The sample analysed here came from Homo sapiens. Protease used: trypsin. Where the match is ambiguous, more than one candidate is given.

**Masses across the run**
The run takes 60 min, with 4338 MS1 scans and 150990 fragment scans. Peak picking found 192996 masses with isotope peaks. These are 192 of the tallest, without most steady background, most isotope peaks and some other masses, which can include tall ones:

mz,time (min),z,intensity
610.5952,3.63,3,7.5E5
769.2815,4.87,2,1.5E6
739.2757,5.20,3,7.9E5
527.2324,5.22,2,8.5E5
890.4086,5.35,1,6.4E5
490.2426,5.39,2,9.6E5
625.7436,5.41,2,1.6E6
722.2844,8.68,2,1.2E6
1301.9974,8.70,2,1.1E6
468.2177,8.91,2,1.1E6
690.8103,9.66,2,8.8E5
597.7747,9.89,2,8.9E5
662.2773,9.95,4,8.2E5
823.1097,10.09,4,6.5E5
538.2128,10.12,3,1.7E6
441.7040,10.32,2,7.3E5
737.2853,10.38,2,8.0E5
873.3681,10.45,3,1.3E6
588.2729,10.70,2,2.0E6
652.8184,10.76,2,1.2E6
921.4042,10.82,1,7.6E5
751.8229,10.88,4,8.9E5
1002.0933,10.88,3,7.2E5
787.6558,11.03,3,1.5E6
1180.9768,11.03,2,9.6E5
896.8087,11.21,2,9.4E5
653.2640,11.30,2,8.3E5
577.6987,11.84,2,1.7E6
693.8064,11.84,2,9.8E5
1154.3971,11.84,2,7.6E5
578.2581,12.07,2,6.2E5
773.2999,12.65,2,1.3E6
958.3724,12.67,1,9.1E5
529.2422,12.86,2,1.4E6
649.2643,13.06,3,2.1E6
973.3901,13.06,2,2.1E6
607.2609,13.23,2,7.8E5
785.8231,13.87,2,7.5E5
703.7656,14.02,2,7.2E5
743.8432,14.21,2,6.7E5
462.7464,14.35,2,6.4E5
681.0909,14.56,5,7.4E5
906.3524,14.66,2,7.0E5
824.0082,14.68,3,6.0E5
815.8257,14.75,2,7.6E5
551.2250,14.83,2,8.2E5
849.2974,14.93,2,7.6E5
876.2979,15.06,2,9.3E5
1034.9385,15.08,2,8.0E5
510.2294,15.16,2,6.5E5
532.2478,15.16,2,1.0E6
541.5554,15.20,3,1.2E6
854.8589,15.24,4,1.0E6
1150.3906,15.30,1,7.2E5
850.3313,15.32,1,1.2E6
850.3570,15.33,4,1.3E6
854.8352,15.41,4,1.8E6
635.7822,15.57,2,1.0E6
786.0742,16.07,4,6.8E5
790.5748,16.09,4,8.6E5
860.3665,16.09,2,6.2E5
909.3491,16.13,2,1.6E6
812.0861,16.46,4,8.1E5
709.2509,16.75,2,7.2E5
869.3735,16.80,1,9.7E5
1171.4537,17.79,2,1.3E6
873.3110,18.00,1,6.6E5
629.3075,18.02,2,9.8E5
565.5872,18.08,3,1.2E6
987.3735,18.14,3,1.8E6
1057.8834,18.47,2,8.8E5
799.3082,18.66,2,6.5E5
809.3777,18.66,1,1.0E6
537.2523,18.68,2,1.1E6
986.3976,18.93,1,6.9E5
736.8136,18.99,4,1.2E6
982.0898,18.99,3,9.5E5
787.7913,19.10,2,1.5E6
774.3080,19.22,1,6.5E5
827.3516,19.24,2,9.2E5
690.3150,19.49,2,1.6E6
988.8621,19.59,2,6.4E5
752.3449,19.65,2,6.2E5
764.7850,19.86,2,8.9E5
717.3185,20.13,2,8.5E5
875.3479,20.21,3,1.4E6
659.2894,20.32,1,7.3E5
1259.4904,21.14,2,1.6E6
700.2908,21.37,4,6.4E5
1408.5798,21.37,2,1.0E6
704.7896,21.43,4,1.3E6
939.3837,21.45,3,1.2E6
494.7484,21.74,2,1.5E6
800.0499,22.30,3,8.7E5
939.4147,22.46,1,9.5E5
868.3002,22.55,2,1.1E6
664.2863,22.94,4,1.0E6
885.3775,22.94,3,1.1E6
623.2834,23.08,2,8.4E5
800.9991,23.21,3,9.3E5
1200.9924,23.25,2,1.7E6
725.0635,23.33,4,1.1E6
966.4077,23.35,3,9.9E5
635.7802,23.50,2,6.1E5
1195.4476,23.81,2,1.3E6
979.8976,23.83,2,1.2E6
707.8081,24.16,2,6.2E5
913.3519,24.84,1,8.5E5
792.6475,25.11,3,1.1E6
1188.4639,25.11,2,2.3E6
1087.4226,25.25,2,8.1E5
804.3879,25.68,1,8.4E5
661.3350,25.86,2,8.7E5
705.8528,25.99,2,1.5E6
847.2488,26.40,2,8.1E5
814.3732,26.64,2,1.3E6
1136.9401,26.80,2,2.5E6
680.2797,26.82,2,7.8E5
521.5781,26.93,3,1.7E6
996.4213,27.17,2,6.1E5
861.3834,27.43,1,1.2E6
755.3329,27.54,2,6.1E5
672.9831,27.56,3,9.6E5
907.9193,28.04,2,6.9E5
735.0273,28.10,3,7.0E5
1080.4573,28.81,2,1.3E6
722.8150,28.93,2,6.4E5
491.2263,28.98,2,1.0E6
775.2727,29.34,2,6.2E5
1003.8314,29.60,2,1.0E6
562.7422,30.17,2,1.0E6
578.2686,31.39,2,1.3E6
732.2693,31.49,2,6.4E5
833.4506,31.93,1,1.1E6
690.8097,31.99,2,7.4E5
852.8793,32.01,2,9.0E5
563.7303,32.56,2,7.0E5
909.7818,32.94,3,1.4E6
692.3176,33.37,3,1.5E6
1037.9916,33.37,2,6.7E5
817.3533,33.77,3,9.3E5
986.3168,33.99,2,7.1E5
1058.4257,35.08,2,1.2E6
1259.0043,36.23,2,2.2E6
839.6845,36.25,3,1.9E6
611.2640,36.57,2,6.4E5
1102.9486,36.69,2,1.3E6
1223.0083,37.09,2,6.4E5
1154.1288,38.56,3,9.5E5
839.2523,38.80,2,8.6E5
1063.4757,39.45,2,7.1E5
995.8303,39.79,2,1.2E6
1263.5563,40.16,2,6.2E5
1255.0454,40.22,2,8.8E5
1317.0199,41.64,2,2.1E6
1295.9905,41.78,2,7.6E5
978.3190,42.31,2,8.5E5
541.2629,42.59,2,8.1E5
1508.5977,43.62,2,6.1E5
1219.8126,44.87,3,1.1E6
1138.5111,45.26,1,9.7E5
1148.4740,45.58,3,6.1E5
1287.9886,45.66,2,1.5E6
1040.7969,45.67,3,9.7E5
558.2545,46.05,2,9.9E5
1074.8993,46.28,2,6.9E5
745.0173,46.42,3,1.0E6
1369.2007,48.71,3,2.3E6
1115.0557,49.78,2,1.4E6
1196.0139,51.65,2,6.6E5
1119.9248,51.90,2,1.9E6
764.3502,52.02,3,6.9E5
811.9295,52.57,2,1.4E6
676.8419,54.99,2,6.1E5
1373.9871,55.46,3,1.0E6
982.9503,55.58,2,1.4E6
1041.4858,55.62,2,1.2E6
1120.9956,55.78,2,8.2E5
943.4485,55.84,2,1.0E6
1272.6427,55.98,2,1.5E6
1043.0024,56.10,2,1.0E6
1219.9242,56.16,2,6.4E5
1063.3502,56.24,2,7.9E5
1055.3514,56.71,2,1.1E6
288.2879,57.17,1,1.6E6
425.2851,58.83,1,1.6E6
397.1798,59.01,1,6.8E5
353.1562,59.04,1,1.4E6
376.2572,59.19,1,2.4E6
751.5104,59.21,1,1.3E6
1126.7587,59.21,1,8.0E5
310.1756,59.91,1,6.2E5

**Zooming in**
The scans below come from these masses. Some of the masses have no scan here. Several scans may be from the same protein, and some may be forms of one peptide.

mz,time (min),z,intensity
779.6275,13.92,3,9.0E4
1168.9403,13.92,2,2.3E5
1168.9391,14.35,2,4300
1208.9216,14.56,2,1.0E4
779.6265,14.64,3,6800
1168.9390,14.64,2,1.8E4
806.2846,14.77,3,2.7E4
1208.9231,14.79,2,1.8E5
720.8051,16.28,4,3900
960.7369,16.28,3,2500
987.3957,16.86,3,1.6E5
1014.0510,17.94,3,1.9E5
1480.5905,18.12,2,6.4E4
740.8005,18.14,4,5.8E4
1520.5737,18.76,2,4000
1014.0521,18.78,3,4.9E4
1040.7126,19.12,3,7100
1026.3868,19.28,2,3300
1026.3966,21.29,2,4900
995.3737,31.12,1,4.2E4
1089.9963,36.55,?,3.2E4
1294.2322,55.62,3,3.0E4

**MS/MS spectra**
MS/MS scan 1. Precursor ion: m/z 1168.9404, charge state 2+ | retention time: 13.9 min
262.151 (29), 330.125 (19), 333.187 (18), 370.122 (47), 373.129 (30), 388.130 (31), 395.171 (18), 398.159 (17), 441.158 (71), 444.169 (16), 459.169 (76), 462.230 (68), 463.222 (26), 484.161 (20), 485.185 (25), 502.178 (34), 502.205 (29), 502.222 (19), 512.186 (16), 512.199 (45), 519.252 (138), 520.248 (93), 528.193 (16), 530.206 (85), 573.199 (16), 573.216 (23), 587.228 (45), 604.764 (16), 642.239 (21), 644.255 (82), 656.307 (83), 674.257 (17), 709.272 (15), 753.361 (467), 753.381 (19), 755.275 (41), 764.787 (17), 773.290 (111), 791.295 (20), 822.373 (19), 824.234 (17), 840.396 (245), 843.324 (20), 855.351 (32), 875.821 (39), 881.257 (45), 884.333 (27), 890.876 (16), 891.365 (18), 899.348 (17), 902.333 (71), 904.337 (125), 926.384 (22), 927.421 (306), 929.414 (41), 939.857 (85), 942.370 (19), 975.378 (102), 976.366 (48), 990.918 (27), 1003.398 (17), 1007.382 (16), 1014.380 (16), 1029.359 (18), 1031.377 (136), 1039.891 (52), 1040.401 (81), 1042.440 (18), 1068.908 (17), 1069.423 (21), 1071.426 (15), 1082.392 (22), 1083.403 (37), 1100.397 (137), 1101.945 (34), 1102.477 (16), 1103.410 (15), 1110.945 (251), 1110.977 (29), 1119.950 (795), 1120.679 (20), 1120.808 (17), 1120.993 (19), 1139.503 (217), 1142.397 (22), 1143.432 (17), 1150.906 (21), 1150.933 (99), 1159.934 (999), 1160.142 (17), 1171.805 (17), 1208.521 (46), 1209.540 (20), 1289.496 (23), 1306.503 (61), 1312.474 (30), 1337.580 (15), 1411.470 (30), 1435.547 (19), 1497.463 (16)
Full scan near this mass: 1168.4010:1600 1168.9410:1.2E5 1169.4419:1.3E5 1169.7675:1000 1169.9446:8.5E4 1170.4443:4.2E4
Top hit: EEEAAGGEEES(+79.97)PDSSPHGEASR
P(correct): 99%
From: Chloride intracellular channel protein 6 (CLIC6, Q96NY7)
Ions assigned:
262.151: y(2)
333.187: y(3)
462.230: y(4)
519.252: y(5)
656.307: y(6)
753.361: y(7)
840.396: y(8)
927.421: y(9)
1042.440: y(10)
1139.503: y(11)
1306.503: y(12)
1435.547: y(13)
875.821: y(16)++
904.337: y(17)++
939.857: y(18)++
975.378: y(19)++
1039.891: y(20)++
388.130: b(3)
459.169: b(4)
530.206: b(5)
587.228: b(6)
644.255: b(7)
773.290: b(8)
902.333: b(9)
1031.377: b(10)
1497.463: b(14)
502.222: y(5)-NH3
822.373: y(8)-H2O
1208.521: y(12)-H3PO4
604.764: y(12)-H3PO4++
1337.580: y(13)-H3PO4
709.272: y(13)-H2O++
855.351: y(17)-H3PO4++
890.876: y(18)-H3PO4++
926.384: y(19)-H3PO4++
990.918: y(20)-H3PO4++
370.122: b(3)-H2O
441.158: b(4)-H2O
512.199: b(5)-H2O
755.275: b(8)-H2O
884.333: b(9)-H2O
1100.397: b(11)-H3PO4
1312.474: b(13)-H3PO4
1029.359: b(20)-H2O++
1119.950: p-H3PO4++
1159.934: p-H2O++
330.125: int EEA
1040.401: y(20)++ 13C

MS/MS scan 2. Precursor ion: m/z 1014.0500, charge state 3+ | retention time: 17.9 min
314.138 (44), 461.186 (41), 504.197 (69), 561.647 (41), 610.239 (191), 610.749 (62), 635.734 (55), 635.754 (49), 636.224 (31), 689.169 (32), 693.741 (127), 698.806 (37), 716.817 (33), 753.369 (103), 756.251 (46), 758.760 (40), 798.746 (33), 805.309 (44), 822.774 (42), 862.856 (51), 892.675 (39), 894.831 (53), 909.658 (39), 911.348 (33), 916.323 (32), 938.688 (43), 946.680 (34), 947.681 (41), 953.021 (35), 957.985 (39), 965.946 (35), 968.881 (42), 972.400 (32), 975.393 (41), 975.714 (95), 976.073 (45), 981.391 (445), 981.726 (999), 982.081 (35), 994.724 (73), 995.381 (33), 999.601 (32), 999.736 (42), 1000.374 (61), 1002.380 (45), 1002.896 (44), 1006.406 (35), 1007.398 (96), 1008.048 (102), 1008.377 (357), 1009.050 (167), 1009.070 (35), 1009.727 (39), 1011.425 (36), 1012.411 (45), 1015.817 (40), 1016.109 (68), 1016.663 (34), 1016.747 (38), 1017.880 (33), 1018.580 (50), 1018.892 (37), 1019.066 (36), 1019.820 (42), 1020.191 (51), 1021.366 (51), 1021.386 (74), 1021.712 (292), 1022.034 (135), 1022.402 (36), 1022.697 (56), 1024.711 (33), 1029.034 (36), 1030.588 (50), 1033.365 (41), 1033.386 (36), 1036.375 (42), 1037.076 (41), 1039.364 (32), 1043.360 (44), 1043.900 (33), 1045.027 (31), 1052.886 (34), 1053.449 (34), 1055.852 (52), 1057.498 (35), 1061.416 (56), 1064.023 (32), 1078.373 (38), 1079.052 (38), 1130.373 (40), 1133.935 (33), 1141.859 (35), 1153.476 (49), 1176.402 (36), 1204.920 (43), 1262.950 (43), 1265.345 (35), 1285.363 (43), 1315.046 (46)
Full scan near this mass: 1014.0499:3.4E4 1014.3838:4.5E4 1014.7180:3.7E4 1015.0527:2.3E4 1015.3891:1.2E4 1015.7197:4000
Top hit: SPEGPREEEAAGGEEES(+79.97)PDSS(+79.97)PHGEASR
P(correct): 75%
Also possible: SPEGPREEEAAGGEEES(+79.97)PDS(+79.97)SPHGEASR 15%
From: Chloride intracellular channel protein 6 (CLIC6, Q96NY7)
Ions assigned (first sequence):
753.369: y(7)
1007.398: y(9)
504.197: y(9)++
610.239: y(11)++
693.741: y(12)++
822.774: y(14)++
314.138: b(3)
1011.425: b(9)
698.806: b(14)++
911.348: b(17)++
1315.046: y(25)-H3PO4++
981.391: p-H3PO4+++
1008.048: p-H2O+++
1008.377: p-NH3+++
981.726: p-H3PO4+++ 13C

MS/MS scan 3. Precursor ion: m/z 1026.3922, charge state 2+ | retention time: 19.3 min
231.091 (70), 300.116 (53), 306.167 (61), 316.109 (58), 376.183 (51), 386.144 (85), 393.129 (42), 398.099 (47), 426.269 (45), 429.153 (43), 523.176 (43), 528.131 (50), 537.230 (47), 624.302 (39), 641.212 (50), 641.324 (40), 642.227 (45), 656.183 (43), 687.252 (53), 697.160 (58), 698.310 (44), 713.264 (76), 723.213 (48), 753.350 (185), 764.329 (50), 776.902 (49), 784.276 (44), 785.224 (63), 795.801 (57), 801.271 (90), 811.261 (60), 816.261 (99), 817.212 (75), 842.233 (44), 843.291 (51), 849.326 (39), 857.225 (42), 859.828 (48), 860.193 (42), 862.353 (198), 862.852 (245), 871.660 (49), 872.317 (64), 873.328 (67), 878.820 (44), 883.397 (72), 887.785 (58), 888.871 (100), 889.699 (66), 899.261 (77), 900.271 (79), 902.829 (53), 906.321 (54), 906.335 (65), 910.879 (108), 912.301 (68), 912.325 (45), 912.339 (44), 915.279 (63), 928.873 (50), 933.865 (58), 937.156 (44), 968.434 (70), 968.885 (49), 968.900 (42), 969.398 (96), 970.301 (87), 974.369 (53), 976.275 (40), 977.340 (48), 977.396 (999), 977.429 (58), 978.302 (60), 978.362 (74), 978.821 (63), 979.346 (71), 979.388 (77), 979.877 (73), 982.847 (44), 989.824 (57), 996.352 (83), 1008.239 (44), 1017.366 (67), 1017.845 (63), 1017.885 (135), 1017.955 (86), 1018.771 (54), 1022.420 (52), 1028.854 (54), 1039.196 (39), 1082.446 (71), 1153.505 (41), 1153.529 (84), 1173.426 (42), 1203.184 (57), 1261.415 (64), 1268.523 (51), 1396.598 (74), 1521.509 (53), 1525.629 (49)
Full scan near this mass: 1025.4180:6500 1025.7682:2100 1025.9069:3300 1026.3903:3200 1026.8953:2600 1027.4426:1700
Top hit: SPEGPREEEAAGGEEES(+79.97)PD
P(correct): 99%
From: Chloride intracellular channel protein 6 (CLIC6, Q96NY7)
Ions assigned:
398.099: y(3)
656.183: y(5)
785.224: y(6)
842.233: y(7)
899.261: y(8)
970.301: y(9)
624.302: b(6)
753.350: b(7)
1153.505: b(11)
1396.598: b(14)
1525.629: b(15)
300.116: y(3)-H3PO4
687.252: y(6)-H3PO4
872.317: y(9)-H3PO4
784.276: y(14)-NH3++
974.369: y(18)-NH3++
862.353: b(17)-H3PO4++
902.829: b(17)-NH3++
910.879: b(18)-H3PO4++
977.396: p-H3PO4++
1017.366: p-H2O++
1017.885: p-NH3++
862.852: b(17)-H3PO4++ 13C
873.328: y(9)-H3PO4 13C
900.271: y(8) 13C

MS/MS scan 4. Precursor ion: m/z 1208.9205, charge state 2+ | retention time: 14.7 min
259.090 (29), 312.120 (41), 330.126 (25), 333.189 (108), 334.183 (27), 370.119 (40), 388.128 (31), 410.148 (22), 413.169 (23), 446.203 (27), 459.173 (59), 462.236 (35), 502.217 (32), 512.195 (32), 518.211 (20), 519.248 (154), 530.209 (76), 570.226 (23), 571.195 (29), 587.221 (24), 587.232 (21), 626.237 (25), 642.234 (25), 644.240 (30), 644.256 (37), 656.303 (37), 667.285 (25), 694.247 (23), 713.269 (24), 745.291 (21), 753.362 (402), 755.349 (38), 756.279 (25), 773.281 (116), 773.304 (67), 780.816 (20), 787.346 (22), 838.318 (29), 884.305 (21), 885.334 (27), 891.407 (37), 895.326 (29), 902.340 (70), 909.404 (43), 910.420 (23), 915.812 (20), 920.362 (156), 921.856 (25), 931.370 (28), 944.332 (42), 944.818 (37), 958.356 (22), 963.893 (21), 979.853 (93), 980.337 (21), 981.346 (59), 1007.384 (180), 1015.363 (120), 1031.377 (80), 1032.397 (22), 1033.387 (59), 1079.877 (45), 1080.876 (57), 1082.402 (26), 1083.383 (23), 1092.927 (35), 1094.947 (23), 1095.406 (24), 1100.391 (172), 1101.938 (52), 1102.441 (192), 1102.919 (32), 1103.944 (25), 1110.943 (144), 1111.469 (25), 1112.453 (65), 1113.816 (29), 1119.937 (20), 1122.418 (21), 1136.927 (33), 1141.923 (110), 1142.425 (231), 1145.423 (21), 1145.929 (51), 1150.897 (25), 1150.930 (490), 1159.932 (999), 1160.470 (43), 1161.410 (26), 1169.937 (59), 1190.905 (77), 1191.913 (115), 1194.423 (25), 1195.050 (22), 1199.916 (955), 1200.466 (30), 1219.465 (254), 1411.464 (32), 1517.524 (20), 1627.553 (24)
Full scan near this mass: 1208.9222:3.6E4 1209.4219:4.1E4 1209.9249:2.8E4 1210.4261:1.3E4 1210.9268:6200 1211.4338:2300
Relative to scan 1, this peptide measures about 79.96 Da heavier. The peaks in common include that scan's b(8), b(9), b(10), y(3), y(4), y(5), y(6) and y(7). Shifted by that mass, divided by the ion's charge: scan 1's y(8) to 920.362, y(9) to 1007.384, y(10) to 1122.418, y(11) to 1219.465, y(16)++ to 915.812.
Top hit: EEEAAGGEEES(+79.97)PDSS(+79.97)PHGEASR
P(correct): 98%
From: Chloride intracellular channel protein 6 (CLIC6, Q96NY7)
Ions assigned:
333.189: y(3)
462.236: y(4)
519.248: y(5)
656.303: y(6)
753.362: y(7)
920.362: y(8)
1007.384: y(9)
1122.418: y(10)
1219.465: y(11)
915.812: y(16)++
944.332: y(17)++
979.853: y(18)++
1015.363: y(19)++
1079.877: y(20)++
259.090: b(2)
388.128: b(3)
459.173: b(4)
530.209: b(5)
587.232: b(6)
644.256: b(7)
773.304: b(8)
902.340: b(9)
1031.377: b(10)
502.217: y(5)-NH3
909.404: y(9)-H3PO4
1627.553: y(14)-NH3
838.318: y(15)-H3PO4++
895.326: y(17)-H3PO4++
1095.406: y(21)-H3PO4++
370.119: b(3)-H2O
512.195: b(5)-H2O
626.237: b(7)-H2O
1100.391: b(11)-H3PO4
1159.932: p-H3PO4++
1199.916: p-H2O++
312.120: int EEA-H2O
330.126: int EEA

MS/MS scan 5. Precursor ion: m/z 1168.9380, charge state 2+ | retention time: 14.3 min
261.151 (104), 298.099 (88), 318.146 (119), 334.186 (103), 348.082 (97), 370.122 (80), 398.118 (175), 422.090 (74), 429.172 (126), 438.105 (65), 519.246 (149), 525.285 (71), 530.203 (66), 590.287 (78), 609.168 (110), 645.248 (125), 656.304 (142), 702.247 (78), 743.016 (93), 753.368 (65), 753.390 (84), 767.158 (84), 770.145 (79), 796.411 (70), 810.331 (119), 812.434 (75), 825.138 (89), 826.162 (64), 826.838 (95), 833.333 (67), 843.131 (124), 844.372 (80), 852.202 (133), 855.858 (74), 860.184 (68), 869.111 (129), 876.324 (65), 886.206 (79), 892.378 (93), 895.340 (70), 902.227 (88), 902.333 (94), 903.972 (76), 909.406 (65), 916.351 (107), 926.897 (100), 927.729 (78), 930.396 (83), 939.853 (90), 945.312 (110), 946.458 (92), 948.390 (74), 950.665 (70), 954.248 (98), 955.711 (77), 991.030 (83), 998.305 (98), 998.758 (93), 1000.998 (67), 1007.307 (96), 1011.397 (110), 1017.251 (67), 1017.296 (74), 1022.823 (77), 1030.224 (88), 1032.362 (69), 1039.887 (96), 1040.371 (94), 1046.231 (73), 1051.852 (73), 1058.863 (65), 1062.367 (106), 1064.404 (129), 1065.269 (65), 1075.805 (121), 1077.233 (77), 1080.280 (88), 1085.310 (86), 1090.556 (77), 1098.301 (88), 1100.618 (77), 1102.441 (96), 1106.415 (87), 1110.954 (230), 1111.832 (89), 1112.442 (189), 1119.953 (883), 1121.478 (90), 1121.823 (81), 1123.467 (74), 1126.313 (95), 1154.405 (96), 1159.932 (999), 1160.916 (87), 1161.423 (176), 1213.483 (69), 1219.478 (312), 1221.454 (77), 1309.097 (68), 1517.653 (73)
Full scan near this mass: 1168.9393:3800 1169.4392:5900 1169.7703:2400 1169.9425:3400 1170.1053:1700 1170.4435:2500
Same precursor as scan 1 and at about the same time. A modification may sit on another residue here, which would move the fragments between the two sites. Shared peaks include scan 1's b(5), b(9), y(5), y(6), y(7), y(18)++ and y(20)++.
Top hit: EEEAAGGEEESPDSS(+79.97)PHGEASR
P(correct): 70%
Also possible: EEEAAGGEEESPDS(+79.97)SPHGEASR 15%
From: Chloride intracellular channel protein 6 (CLIC6, Q96NY7)
Ions assigned (first sequence):
519.246: y(5)
656.304: y(6)
753.368: y(7)
1219.478: y(11)
939.853: y(18)++
1039.887: y(20)++
530.203: b(5)
902.333: b(9)
909.406: y(9)-H3PO4
1121.478: y(11)-H3PO4
645.248: y(12)-NH3++
826.838: y(16)-H3PO4++
895.340: y(17)-H2O++
370.122: b(3)-H2O
1119.953: p-H3PO4++
1159.932: p-H2O++

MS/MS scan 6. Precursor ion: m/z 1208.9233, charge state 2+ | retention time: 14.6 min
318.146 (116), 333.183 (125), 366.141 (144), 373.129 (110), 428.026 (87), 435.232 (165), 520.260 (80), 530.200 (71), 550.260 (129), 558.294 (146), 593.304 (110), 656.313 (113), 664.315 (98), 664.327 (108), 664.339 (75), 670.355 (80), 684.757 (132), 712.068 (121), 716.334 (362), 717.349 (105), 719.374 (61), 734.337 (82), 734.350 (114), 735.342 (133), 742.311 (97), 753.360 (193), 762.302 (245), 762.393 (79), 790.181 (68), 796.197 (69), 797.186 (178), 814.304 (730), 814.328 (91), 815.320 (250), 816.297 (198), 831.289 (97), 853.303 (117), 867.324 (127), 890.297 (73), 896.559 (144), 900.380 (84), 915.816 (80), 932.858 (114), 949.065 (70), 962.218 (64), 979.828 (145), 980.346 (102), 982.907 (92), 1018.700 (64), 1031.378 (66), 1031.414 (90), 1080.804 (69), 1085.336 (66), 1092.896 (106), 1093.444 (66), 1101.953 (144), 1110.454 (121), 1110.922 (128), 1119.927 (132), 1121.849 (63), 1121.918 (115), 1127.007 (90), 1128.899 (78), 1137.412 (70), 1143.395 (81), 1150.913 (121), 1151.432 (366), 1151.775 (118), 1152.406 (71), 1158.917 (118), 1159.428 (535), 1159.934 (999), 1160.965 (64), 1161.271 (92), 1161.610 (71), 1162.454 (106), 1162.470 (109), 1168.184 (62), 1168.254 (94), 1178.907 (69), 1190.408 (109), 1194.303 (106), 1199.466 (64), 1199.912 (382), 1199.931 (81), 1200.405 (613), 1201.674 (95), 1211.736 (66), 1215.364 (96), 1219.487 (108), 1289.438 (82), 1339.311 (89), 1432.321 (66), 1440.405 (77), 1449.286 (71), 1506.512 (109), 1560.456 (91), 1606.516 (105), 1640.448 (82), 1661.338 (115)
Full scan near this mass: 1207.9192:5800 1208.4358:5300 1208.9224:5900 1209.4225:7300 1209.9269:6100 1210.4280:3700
Top hit: EEEAAGGEEES(+79.97)PDSS(+79.97)PHGEASR
P(correct): 45%
Also possible: EEEAAGGEEESPDS(+79.97)S(+79.97)PHGEASR 35%; EEEAAGGEEES(+79.97)PDS(+79.97)SPHGEASR 10%
From: Chloride intracellular channel protein 6 (CLIC6, Q96NY7)
Ions assigned (first sequence):
333.183: y(3)
656.313: y(6)
753.360: y(7)
1219.487: y(11)
915.816: y(16)++
979.828: y(18)++
530.200: b(5)
1031.378: b(10)
1121.849: b(21)++
735.342: y(7)-H2O
1159.934: p-H3PO4++
1199.912: p-H2O++
1200.405: p-NH3++

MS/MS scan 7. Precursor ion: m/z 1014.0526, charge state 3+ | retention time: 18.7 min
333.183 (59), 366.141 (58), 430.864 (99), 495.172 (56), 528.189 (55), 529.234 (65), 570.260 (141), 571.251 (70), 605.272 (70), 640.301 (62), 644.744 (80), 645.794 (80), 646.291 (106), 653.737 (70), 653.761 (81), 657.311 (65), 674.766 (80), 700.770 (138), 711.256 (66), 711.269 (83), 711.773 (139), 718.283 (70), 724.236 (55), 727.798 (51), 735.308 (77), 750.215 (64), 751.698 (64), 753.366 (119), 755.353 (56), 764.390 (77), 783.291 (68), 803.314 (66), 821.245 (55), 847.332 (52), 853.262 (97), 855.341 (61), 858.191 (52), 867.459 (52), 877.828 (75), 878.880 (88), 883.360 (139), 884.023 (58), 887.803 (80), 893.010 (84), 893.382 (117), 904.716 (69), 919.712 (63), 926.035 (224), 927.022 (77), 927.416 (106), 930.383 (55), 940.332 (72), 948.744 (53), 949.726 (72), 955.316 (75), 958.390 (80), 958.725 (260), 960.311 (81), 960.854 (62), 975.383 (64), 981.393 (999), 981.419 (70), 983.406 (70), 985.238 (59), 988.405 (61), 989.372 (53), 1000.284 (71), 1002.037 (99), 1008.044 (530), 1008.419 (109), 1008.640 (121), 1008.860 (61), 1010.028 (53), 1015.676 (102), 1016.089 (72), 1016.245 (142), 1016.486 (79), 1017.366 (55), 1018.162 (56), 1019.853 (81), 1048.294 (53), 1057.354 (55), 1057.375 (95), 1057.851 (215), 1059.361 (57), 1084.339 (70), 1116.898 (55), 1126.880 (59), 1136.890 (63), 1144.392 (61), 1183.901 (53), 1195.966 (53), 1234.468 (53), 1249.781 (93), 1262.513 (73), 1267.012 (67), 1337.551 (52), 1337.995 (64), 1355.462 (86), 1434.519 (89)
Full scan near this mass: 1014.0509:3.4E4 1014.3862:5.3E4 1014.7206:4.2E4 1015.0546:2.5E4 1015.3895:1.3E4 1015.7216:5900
Against scan 1, the neutral mass is about 703.27 Da heavier. The peaks in common include that scan's y(3), y(7), y(9) and y(19)++.
Top hit: S(+79.97)PEGPREEEAAGGEEES(+79.97)PDSSPHGEASR
P(correct): 90%
From: Chloride intracellular channel protein 6 (CLIC6, Q96NY7)
Ions assigned:
333.183: y(3)
753.366: y(7)
927.416: y(9)
570.260: y(11)++
653.761: y(12)++
718.283: y(13)++
847.332: y(15)++
975.383: y(19)++
926.035: y(26)+++
958.390: y(27)+++
803.314: b(15)++
1057.375: b(19)++
1144.392: b(21)++
644.744: y(12)-H2O++
981.393: p-H3PO4+++
1008.044: p-H2O+++
958.725: y(27)+++ 13C

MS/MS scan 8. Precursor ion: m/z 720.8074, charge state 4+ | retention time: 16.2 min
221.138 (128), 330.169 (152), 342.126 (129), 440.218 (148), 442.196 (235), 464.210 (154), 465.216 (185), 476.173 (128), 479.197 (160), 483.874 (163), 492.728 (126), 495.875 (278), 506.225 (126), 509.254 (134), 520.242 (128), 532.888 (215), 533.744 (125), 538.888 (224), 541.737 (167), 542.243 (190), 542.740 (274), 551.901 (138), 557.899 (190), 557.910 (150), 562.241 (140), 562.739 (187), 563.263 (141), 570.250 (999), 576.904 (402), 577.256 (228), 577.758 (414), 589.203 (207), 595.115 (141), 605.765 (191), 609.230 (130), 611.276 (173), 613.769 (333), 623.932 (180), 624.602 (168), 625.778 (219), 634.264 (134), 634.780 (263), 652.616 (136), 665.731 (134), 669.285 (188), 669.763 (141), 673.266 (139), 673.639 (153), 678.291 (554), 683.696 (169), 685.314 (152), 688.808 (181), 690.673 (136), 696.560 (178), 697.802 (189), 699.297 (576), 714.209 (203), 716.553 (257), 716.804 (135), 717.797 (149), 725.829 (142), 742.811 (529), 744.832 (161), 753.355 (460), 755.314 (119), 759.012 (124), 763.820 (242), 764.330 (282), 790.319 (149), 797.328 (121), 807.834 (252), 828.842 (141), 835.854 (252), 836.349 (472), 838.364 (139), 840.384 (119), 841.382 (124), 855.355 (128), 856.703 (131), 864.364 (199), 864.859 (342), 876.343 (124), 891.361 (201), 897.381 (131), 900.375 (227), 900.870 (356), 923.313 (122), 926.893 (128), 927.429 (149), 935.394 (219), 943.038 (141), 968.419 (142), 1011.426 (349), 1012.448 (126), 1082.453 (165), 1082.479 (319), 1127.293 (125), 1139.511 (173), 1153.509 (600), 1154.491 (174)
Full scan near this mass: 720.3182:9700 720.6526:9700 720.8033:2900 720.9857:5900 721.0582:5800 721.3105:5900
Against scan 1, the neutral mass is about 543.33 Da heavier. The peaks in common include that scan's y(8), y(9) and y(11).
Top hit: SPEGPREEEAAGGEEESPDSSPHGEASR
P(correct): 90%
From: Chloride intracellular channel protein 6 (CLIC6, Q96NY7)
Ions assigned:
840.384: y(8)
927.429: y(9)
464.210: y(9)++
1139.511: y(11)
570.250: y(11)++
613.769: y(12)++
678.291: y(13)++
742.811: y(14)++
835.854: y(16)++
864.364: y(17)++
935.394: y(19)++
623.932: y(19)+++
753.355: b(7)
1011.426: b(9)
506.225: b(9)++
1082.479: b(10)
541.737: b(10)++
1153.509: b(11)
577.256: b(11)++
605.765: b(12)++
669.285: y(13)-H2O++
855.355: y(17)-H2O++
891.361: y(18)-NH3++
926.893: y(19)-NH3++
625.778: b(13)-NH3++
716.553: p-NH3++++
542.243: b(10)++ 13C
716.804: p-NH3++++ 13C
836.349: y(16)++ 13C
841.382: y(8) 13C
864.859: y(17)++ 13C

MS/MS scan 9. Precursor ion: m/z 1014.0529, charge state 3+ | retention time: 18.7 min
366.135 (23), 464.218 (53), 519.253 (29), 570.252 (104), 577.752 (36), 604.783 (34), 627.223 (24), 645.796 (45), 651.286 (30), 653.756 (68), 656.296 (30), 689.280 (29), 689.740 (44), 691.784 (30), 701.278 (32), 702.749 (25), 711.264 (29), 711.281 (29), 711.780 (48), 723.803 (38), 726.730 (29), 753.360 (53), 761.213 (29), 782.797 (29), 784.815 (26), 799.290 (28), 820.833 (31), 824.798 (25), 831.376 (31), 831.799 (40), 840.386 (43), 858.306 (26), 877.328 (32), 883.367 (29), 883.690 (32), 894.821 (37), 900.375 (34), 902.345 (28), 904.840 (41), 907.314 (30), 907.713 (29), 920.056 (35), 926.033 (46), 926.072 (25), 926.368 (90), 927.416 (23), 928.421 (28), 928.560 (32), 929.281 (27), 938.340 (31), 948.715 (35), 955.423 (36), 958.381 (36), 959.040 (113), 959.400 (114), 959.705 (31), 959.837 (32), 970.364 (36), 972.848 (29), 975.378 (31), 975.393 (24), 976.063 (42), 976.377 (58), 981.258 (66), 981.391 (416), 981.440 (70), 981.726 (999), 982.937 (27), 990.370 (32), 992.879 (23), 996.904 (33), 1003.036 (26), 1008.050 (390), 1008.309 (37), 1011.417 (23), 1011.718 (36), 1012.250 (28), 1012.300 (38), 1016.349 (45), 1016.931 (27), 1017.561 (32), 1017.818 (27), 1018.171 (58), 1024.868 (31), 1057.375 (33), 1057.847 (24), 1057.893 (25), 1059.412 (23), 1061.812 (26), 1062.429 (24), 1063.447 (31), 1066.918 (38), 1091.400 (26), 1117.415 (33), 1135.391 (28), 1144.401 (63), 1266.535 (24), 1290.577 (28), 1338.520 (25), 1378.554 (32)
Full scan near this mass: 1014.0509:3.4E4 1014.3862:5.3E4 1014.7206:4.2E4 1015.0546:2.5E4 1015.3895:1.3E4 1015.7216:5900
The same precursor as scan 7 and at about the same time. Recurring here: that scan's b(21)++, y(7), y(9), y(11)++, y(12)++, y(19)++, y(26)+++ and y(27)+++.
Top hit: S(+79.97)PEGPREEEAAGGEEES(+79.97)PDSSPHGEASR
P(correct): 90%
From: Chloride intracellular channel protein 6 (CLIC6, Q96NY7)
Ions assigned:
519.253: y(5)
753.360: y(7)
840.386: y(8)
927.416: y(9)
464.218: y(9)++
570.252: y(11)++
653.756: y(12)++
782.797: y(14)++
975.378: y(19)++
926.033: y(26)+++
958.381: y(27)+++
1091.400: b(9)
1057.375: b(19)++
1144.401: b(21)++
902.345: b(17)-H3PO4++
1135.391: b(21)-H2O++
981.391: p-H3PO4+++
1008.050: p-H2O+++
926.368: y(26)+++ 13C
981.726: p-H3PO4+++ 13C

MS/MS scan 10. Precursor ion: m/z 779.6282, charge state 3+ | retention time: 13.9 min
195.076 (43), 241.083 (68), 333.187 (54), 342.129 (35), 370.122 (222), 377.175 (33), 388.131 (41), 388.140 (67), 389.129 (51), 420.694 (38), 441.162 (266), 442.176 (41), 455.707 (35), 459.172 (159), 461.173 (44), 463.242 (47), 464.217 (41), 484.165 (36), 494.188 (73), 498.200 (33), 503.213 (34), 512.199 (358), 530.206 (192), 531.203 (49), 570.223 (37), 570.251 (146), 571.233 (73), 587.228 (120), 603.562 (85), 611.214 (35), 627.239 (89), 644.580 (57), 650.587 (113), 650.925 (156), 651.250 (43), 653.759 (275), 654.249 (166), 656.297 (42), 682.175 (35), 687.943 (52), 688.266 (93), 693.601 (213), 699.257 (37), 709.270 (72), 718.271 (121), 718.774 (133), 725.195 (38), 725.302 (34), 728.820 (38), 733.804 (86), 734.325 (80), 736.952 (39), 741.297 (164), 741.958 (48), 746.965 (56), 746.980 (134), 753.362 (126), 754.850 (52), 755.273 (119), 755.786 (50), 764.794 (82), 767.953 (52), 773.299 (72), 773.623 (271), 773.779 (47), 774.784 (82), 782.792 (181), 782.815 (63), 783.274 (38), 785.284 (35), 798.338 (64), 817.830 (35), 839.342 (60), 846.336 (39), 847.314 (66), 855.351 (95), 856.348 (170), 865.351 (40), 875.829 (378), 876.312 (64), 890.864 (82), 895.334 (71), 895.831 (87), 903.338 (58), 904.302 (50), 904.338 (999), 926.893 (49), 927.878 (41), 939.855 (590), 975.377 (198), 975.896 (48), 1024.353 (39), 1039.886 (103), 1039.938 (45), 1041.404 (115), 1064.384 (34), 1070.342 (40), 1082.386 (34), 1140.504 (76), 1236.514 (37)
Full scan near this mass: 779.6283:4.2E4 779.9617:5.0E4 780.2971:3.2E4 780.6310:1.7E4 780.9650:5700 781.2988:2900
The same neutral mass as scan 1, in a different charge state and at about the same time. Shared peaks include scan 1's y(3), y(6), y(7), y(16)++, y(17)++, y(18)++, y(19)++ and y(20)++.
Top hit: EEEAAGGEEES(+79.97)PDSSPHGEASR
P(correct): 98%
From: Chloride intracellular channel protein 6 (CLIC6, Q96NY7)
Ions assigned:
333.187: y(3)
656.297: y(6)
753.362: y(7)
420.694: y(8)++
464.217: y(9)++
570.251: y(11)++
653.759: y(12)++
718.271: y(13)++
782.792: y(14)++
847.314: y(15)++
875.829: y(16)++
904.338: y(17)++
939.855: y(18)++
975.377: y(19)++
650.587: y(19)+++
1039.886: y(20)++
693.601: y(20)+++
388.131: b(3)
459.172: b(4)
530.206: b(5)
587.228: b(6)
773.299: b(8)
455.707: y(9)-NH3++
709.270: y(13)-H2O++
733.804: y(14)-H3PO4++
773.779: y(14)-H2O++
798.338: y(15)-H3PO4++
855.351: y(17)-H3PO4++
895.334: y(17)-H2O++
895.831: y(17)-NH3++
890.864: y(18)-H3PO4++
241.083: b(2)-H2O
370.122: b(3)-H2O
441.162: b(4)-H2O
512.199: b(5)-H2O
755.273: b(8)-H2O
746.980: p-H3PO4+++
773.623: p-H2O+++
650.925: y(19)+++ 13C
718.774: y(13)++ 13C

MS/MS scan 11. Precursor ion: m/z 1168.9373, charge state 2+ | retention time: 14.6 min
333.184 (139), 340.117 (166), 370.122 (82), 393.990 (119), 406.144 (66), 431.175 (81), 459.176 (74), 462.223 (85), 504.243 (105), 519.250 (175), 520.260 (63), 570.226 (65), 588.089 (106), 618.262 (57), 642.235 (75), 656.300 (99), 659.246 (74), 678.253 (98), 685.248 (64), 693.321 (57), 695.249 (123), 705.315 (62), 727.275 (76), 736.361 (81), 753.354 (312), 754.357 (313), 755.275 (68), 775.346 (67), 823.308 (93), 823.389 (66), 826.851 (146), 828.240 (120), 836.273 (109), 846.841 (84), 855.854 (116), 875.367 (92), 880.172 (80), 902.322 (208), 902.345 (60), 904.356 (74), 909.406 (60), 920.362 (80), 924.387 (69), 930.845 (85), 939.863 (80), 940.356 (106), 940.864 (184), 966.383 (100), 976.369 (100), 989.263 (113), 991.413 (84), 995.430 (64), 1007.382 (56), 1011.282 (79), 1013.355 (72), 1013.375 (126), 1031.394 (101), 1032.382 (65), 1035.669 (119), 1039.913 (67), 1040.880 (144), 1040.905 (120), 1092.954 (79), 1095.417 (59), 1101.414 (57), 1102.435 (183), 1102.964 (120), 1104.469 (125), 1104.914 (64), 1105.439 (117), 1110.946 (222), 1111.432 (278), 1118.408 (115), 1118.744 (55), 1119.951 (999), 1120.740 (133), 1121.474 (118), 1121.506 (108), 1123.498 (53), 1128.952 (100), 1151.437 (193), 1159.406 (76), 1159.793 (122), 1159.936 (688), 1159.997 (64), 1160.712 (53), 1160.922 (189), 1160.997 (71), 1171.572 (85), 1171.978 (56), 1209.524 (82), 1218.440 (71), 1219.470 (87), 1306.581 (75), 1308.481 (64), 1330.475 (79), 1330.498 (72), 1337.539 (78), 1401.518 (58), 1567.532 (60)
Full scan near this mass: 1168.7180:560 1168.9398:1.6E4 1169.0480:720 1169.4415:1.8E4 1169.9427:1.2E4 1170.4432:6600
Same neutral mass as scan 10, at another charge. A modification may sit on another residue here, which would move the fragments between the two sites. Recurring here: that scan's b(4), y(3), y(6), y(7), y(17)++ and y(18)++.
Top hit: EEEAAGGEEESPDSS(+79.97)PHGEASR
P(correct): 98%
From: Chloride intracellular channel protein 6 (CLIC6, Q96NY7)
Ions assigned:
333.184: y(3)
462.223: y(4)
519.250: y(5)
656.300: y(6)
753.354: y(7)
920.362: y(8)
1007.382: y(9)
1219.470: y(11)
904.356: y(17)++
939.863: y(18)++
1039.913: y(20)++
459.176: b(4)
902.345: b(9)
1031.394: b(10)
1118.408: b(11)
1330.498: b(13)
909.406: y(9)-H3PO4
1121.506: y(11)-H3PO4
826.851: y(16)-H3PO4++
930.845: y(18)-H2O++
966.383: y(19)-H2O++
1095.417: y(21)-H2O++
370.122: b(3)-H2O
755.275: b(8)-H2O
1013.375: b(10)-H2O
431.175: a(4)
1119.951: p-H3PO4++
1159.936: p-H2O++
940.356: y(18)++ 13C
940.864: y(18)++ 13C2

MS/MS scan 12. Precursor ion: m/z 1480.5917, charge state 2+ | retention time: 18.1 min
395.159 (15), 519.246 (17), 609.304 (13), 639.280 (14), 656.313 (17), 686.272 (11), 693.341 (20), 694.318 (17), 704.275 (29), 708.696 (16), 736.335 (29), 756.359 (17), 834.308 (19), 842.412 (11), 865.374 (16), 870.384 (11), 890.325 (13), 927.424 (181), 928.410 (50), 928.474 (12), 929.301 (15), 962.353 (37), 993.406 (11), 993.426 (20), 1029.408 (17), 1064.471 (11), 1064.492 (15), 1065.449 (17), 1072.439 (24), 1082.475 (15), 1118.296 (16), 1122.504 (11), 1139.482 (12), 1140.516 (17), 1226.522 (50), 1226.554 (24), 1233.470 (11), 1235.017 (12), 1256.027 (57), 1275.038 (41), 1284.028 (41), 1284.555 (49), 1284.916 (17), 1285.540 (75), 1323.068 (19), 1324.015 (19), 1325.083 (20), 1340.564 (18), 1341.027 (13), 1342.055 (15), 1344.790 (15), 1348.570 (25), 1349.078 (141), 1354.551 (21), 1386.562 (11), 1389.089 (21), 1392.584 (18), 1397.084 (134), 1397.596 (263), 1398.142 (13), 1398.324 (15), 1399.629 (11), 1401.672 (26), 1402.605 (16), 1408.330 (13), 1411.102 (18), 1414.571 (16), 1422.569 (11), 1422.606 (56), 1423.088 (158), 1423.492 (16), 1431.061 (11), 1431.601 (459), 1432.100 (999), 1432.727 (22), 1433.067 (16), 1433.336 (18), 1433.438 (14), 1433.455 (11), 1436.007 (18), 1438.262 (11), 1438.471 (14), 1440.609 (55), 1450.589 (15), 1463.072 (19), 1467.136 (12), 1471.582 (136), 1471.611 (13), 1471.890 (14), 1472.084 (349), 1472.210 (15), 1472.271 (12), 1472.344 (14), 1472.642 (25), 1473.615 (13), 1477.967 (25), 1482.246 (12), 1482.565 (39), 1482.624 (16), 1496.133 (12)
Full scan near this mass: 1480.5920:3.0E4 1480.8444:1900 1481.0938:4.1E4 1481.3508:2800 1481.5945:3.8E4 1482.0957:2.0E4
Compared with scan 1, this peptide measures about 623.30 Da heavier. Shared peaks include that scan's y(5), y(6), y(9) and y(11).
Top hit: S(+79.97)PEGPREEEAAGGEEESPDSSPHGEASR
P(correct): 90%
From: Chloride intracellular channel protein 6 (CLIC6, Q96NY7)
Ions assigned:
519.246: y(5)
656.313: y(6)
927.424: y(9)
1139.482: y(11)
1226.554: y(12)
1284.028: y(25)++
1348.570: y(26)++
1397.084: y(27)++
704.275: b(6)
962.353: b(8)
1233.470: b(11)
639.280: y(6)-NH3
736.335: y(7)-NH3
1275.038: y(25)-H2O++
686.272: b(6)-H2O
993.426: b(9)-H3PO4
1064.471: b(10)-H3PO4
1341.027: b(26)-H2O++
1431.601: p-H3PO4++
1471.582: p-H2O++
1472.084: p-NH3++
1397.596: y(27)++ 13C
1432.100: p-H3PO4++ 13C

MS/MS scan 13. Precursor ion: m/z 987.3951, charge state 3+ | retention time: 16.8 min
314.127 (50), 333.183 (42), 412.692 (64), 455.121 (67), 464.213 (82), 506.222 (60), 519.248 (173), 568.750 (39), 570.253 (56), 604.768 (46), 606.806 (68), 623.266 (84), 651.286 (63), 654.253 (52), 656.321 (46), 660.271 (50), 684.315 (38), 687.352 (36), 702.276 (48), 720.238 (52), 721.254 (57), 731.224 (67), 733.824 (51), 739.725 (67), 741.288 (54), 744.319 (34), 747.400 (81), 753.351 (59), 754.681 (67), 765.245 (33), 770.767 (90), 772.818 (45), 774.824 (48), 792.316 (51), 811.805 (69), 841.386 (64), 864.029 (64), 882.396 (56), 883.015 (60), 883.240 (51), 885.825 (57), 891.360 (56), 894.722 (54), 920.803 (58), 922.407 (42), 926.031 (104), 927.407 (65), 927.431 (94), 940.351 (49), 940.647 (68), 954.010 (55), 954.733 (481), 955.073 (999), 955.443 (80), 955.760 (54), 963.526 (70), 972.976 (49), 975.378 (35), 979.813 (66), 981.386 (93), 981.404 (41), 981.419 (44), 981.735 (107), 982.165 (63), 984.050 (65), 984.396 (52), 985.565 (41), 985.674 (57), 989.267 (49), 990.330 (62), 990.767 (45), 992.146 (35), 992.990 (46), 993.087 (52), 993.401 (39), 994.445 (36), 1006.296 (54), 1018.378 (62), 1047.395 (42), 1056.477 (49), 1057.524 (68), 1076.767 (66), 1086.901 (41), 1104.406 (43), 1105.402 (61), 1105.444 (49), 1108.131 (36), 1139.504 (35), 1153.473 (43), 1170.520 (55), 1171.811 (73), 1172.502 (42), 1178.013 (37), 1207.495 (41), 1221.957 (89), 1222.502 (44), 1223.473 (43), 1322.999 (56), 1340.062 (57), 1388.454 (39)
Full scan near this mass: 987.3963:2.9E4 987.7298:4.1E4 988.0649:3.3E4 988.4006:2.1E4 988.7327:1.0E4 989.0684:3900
Same neutral mass as scan 12, in a different charge state. A modification may sit on another residue here, which would move the fragments between the two sites. Recurring here: that scan's y(5), y(6), y(9) and y(11).
Top hit: SPEGPREEEAAGGEEES(+79.97)PDSSPHGEASR
P(correct): 90%
From: Chloride intracellular channel protein 6 (CLIC6, Q96NY7)
Ions assigned:
333.183: y(3)
519.248: y(5)
656.321: y(6)
927.431: y(9)
464.213: y(9)++
1139.504: y(11)
570.253: y(11)++
975.378: y(19)++
883.015: y(25)+++
926.031: y(26)+++
753.351: b(7)
882.396: b(8)
506.222: b(9)++
1104.406: b(21)++
604.768: y(12)-H3PO4++
733.824: y(14)-H3PO4++
568.750: b(11)-NH3++
1172.502: b(23)-H3PO4++
954.733: p-H3PO4+++
981.404: p-H2O+++
981.735: p-NH3+++
955.073: p-H3PO4+++ 13C

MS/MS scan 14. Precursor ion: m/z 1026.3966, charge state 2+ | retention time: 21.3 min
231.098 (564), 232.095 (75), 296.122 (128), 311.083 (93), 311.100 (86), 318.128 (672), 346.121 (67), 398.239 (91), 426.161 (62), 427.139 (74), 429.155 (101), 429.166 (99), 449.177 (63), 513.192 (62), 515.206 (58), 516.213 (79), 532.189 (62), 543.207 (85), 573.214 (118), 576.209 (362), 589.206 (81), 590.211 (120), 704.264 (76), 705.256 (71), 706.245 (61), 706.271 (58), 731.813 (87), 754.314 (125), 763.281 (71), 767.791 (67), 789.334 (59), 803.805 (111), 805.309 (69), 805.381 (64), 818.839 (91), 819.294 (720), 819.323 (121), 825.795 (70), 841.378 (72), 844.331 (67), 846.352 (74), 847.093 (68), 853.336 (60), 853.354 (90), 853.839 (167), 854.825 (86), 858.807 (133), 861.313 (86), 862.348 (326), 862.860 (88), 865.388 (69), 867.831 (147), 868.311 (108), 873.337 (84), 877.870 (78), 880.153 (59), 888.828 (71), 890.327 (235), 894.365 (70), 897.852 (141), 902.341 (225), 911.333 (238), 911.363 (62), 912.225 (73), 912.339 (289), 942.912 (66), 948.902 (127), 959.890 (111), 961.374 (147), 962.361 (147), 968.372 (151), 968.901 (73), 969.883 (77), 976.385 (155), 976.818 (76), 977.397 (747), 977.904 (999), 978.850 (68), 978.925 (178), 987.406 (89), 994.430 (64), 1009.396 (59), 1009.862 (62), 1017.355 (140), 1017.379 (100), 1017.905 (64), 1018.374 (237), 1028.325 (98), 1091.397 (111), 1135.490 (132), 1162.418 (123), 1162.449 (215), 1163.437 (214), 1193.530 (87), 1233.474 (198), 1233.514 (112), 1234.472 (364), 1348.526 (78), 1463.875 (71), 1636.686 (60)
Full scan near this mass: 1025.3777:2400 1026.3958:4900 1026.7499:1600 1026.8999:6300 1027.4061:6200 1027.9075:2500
Against scan 12, this peptide measures about 908.39 Da lighter. The peaks in common include that scan's b(6), b(8) and b(11). Moved by the same mass, divided by the ion's charge: scan 12's y(11) to 231.098 (y(2) here), y(26)++ to 894.365 (y(17)++ here).
Top hit: S(+79.97)PEGPREEEAAGGEEESPD
P(correct): 99%
From: Chloride intracellular channel protein 6 (CLIC6, Q96NY7)
Ions assigned:
231.098: y(2)
318.128: y(3)
576.209: y(5)
705.256: y(6)
819.294: y(8)
890.327: y(9)
961.374: y(10)
1348.526: y(13)
894.365: y(17)++
704.264: b(6)
962.361: b(8)
1091.397: b(9)
1162.449: b(10)
1233.474: b(11)
867.831: b(16)++
911.333: b(17)++
429.166: y(4)-H2O
296.122: b(3)-H3PO4
573.214: b(10)-NH3++
1135.490: b(11)-H3PO4
754.314: b(15)-H3PO4++
1636.686: b(16)-H3PO4
818.839: b(16)-H3PO4++
858.807: b(16)-H2O++
862.348: b(17)-H3PO4++
902.341: b(17)-H2O++
977.397: p-H3PO4++
1017.379: p-H2O++
346.121: int EES
977.904: p-H3PO4++ 13C

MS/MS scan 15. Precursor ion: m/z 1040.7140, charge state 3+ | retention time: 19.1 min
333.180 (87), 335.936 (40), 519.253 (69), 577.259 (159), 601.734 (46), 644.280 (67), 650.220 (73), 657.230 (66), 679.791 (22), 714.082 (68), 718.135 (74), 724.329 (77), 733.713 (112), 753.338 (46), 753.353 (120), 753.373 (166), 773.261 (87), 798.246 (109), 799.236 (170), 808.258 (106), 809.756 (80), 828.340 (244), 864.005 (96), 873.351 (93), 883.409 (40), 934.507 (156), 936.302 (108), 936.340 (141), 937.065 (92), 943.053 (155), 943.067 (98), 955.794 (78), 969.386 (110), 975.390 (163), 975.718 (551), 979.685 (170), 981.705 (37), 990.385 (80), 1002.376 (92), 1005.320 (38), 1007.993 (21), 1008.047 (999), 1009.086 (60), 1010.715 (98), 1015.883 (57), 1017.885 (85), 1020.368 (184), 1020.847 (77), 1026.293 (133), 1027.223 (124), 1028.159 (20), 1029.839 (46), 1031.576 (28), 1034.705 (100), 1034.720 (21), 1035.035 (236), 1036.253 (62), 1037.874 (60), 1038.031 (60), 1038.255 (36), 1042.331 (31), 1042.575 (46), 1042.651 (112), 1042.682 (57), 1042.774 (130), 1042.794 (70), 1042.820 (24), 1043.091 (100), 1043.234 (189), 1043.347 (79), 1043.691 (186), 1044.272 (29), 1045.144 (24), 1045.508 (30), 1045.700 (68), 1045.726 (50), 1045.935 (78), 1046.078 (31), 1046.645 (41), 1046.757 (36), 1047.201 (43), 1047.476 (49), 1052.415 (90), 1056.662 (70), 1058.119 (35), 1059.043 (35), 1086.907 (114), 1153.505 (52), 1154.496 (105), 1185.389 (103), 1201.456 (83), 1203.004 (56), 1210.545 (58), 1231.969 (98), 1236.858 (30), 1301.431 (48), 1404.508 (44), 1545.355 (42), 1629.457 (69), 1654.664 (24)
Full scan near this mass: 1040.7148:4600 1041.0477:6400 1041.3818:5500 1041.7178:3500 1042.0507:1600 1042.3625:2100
Compared with scan 13, this peptide measures about 159.96 Da heavier. Recurring here: that scan's b(7) and y(5). Moved by the same mass, divided by the ion's charge: that scan's y(11)++ to 650.220.
Top hit: SPEGPREEEAAGGEEES(+79.97)PDS(+79.97)S(+79.97)PHGEASR
P(correct): 65%
From: Chloride intracellular channel protein 6 (CLIC6, Q96NY7), if the peptide is right
Ions assigned:
519.253: y(5)
753.373: y(7)
650.220: y(11)++
733.713: y(12)++
798.246: y(13)++
955.794: y(16)++
753.353: b(7)
1153.505: b(11)
577.259: b(11)++
1210.545: b(12)
1654.664: b(16)
1301.431: b(23)++
1201.456: y(11)-H3PO4
1008.047: p-H3PO4+++
1034.705: p-H2O+++
1035.035: p-NH3+++

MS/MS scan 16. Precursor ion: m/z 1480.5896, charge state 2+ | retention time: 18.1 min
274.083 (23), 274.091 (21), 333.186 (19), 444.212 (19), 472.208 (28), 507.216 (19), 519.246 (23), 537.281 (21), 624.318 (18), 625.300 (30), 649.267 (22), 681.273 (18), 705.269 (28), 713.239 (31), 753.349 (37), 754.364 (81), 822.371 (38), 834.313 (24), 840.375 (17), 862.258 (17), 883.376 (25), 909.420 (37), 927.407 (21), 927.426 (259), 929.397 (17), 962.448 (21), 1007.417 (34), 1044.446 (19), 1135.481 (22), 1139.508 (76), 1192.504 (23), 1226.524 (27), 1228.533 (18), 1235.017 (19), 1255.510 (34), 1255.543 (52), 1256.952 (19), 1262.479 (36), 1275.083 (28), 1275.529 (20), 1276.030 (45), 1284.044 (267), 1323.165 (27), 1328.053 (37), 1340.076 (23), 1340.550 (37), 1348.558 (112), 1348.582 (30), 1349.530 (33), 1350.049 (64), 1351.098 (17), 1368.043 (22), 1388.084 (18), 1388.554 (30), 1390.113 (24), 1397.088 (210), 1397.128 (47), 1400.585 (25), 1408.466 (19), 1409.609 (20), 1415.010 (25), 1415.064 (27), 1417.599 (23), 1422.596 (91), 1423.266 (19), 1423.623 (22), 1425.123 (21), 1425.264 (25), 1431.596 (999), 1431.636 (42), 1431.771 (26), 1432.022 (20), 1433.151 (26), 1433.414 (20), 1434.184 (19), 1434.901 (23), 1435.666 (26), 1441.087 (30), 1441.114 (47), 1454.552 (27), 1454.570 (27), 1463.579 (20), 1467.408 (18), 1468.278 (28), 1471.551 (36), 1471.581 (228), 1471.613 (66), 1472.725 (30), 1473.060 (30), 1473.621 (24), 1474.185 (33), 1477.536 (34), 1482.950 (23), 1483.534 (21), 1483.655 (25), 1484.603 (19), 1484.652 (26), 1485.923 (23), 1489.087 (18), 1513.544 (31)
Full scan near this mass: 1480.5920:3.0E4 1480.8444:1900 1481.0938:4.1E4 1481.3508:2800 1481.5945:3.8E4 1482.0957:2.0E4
Same neutral mass as scan 13, in a different charge state. A modification may sit on another residue here, which would move the fragments between the two sites. The peaks in common include scan 13's y(3), y(5), y(9) and y(11).
Top hit: S(+79.97)PEGPREEEAAGGEEESPDSSPHGEASR
P(correct): 99%
From: Chloride intracellular channel protein 6 (CLIC6, Q96NY7)
Ions assigned:
333.186: y(3)
519.246: y(5)
753.349: y(7)
840.375: y(8)
927.426: y(9)
1139.508: y(11)
1226.524: y(12)
1484.603: y(14)
1255.543: y(24)++
1284.044: y(25)++
1348.558: y(26)++
1397.088: y(27)++
1350.049: b(26)++
444.212: y(4)-H2O
822.371: y(8)-H2O
909.420: y(9)-H2O
1275.529: y(25)-NH3++
1340.076: y(26)-NH3++
1388.084: y(27)-H2O++
1388.554: y(27)-NH3++
1135.481: b(11)-H3PO4
1192.504: b(12)-H3PO4
1431.596: p-H3PO4++
1471.581: p-H2O++
1276.030: y(25)-NH3++ 13C

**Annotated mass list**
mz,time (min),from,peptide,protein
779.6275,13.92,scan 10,EEEAAGGEEES(+79.97)PDSSPHGEASR,CLIC6
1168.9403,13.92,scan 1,EEEAAGGEEES(+79.97)PDSSPHGEASR,CLIC6
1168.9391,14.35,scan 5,EEEAAGGEEESPDSS(+79.97)PHGEASR (site uncertain),CLIC6
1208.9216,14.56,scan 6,EEEAAGGEEES(+79.97)PDSS(+79.97)PHGEASR (site uncertain),CLIC6
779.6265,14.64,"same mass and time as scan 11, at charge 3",EEEAAGGEEESPDSS(+79.97)PHGEASR,CLIC6
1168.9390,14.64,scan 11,EEEAAGGEEESPDSS(+79.97)PHGEASR,CLIC6
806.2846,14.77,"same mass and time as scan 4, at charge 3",EEEAAGGEEES(+79.97)PDSS(+79.97)PHGEASR,CLIC6
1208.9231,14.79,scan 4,EEEAAGGEEES(+79.97)PDSS(+79.97)PHGEASR,CLIC6
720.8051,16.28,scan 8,SPEGPREEEAAGGEEESPDSSPHGEASR,CLIC6
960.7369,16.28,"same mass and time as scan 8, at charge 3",SPEGPREEEAAGGEEESPDSSPHGEASR,CLIC6
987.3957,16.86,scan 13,SPEGPREEEAAGGEEES(+79.97)PDSSPHGEASR,CLIC6
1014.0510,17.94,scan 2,SPEGPREEEAAGGEEES(+79.97)PDSS(+79.97)PHGEASR (site uncertain),CLIC6
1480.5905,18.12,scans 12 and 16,S(+79.97)PEGPREEEAAGGEEESPDSSPHGEASR,CLIC6
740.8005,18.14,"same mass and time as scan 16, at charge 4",S(+79.97)PEGPREEEAAGGEEESPDSSPHGEASR,CLIC6
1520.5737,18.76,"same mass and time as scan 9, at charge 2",S(+79.97)PEGPREEEAAGGEEES(+79.97)PDSSPHGEASR,CLIC6
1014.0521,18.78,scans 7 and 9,S(+79.97)PEGPREEEAAGGEEES(+79.97)PDSSPHGEASR,CLIC6
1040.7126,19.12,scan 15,SPEGPREEEAAGGEEES(+79.97)PDS(+79.97)S(+79.97)PHGEASR (uncertain),"CLIC6, if the peptide is right"
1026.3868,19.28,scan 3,SPEGPREEEAAGGEEES(+79.97)PD,CLIC6
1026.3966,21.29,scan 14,S(+79.97)PEGPREEEAAGGEEESPD,CLIC6
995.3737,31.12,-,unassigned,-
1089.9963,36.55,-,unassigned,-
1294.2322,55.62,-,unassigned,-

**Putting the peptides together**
- Scans 1, 2, 3, 4, 5, 6, 7, 8, 9, 10, 11, 12, 13, 14 and 16: 3 peptides of Chloride intracellular channel protein 6 (CLIC6, Q96NY7). These scans cover residues 377-404 of its 704 residues. Scan 15 may belong here too.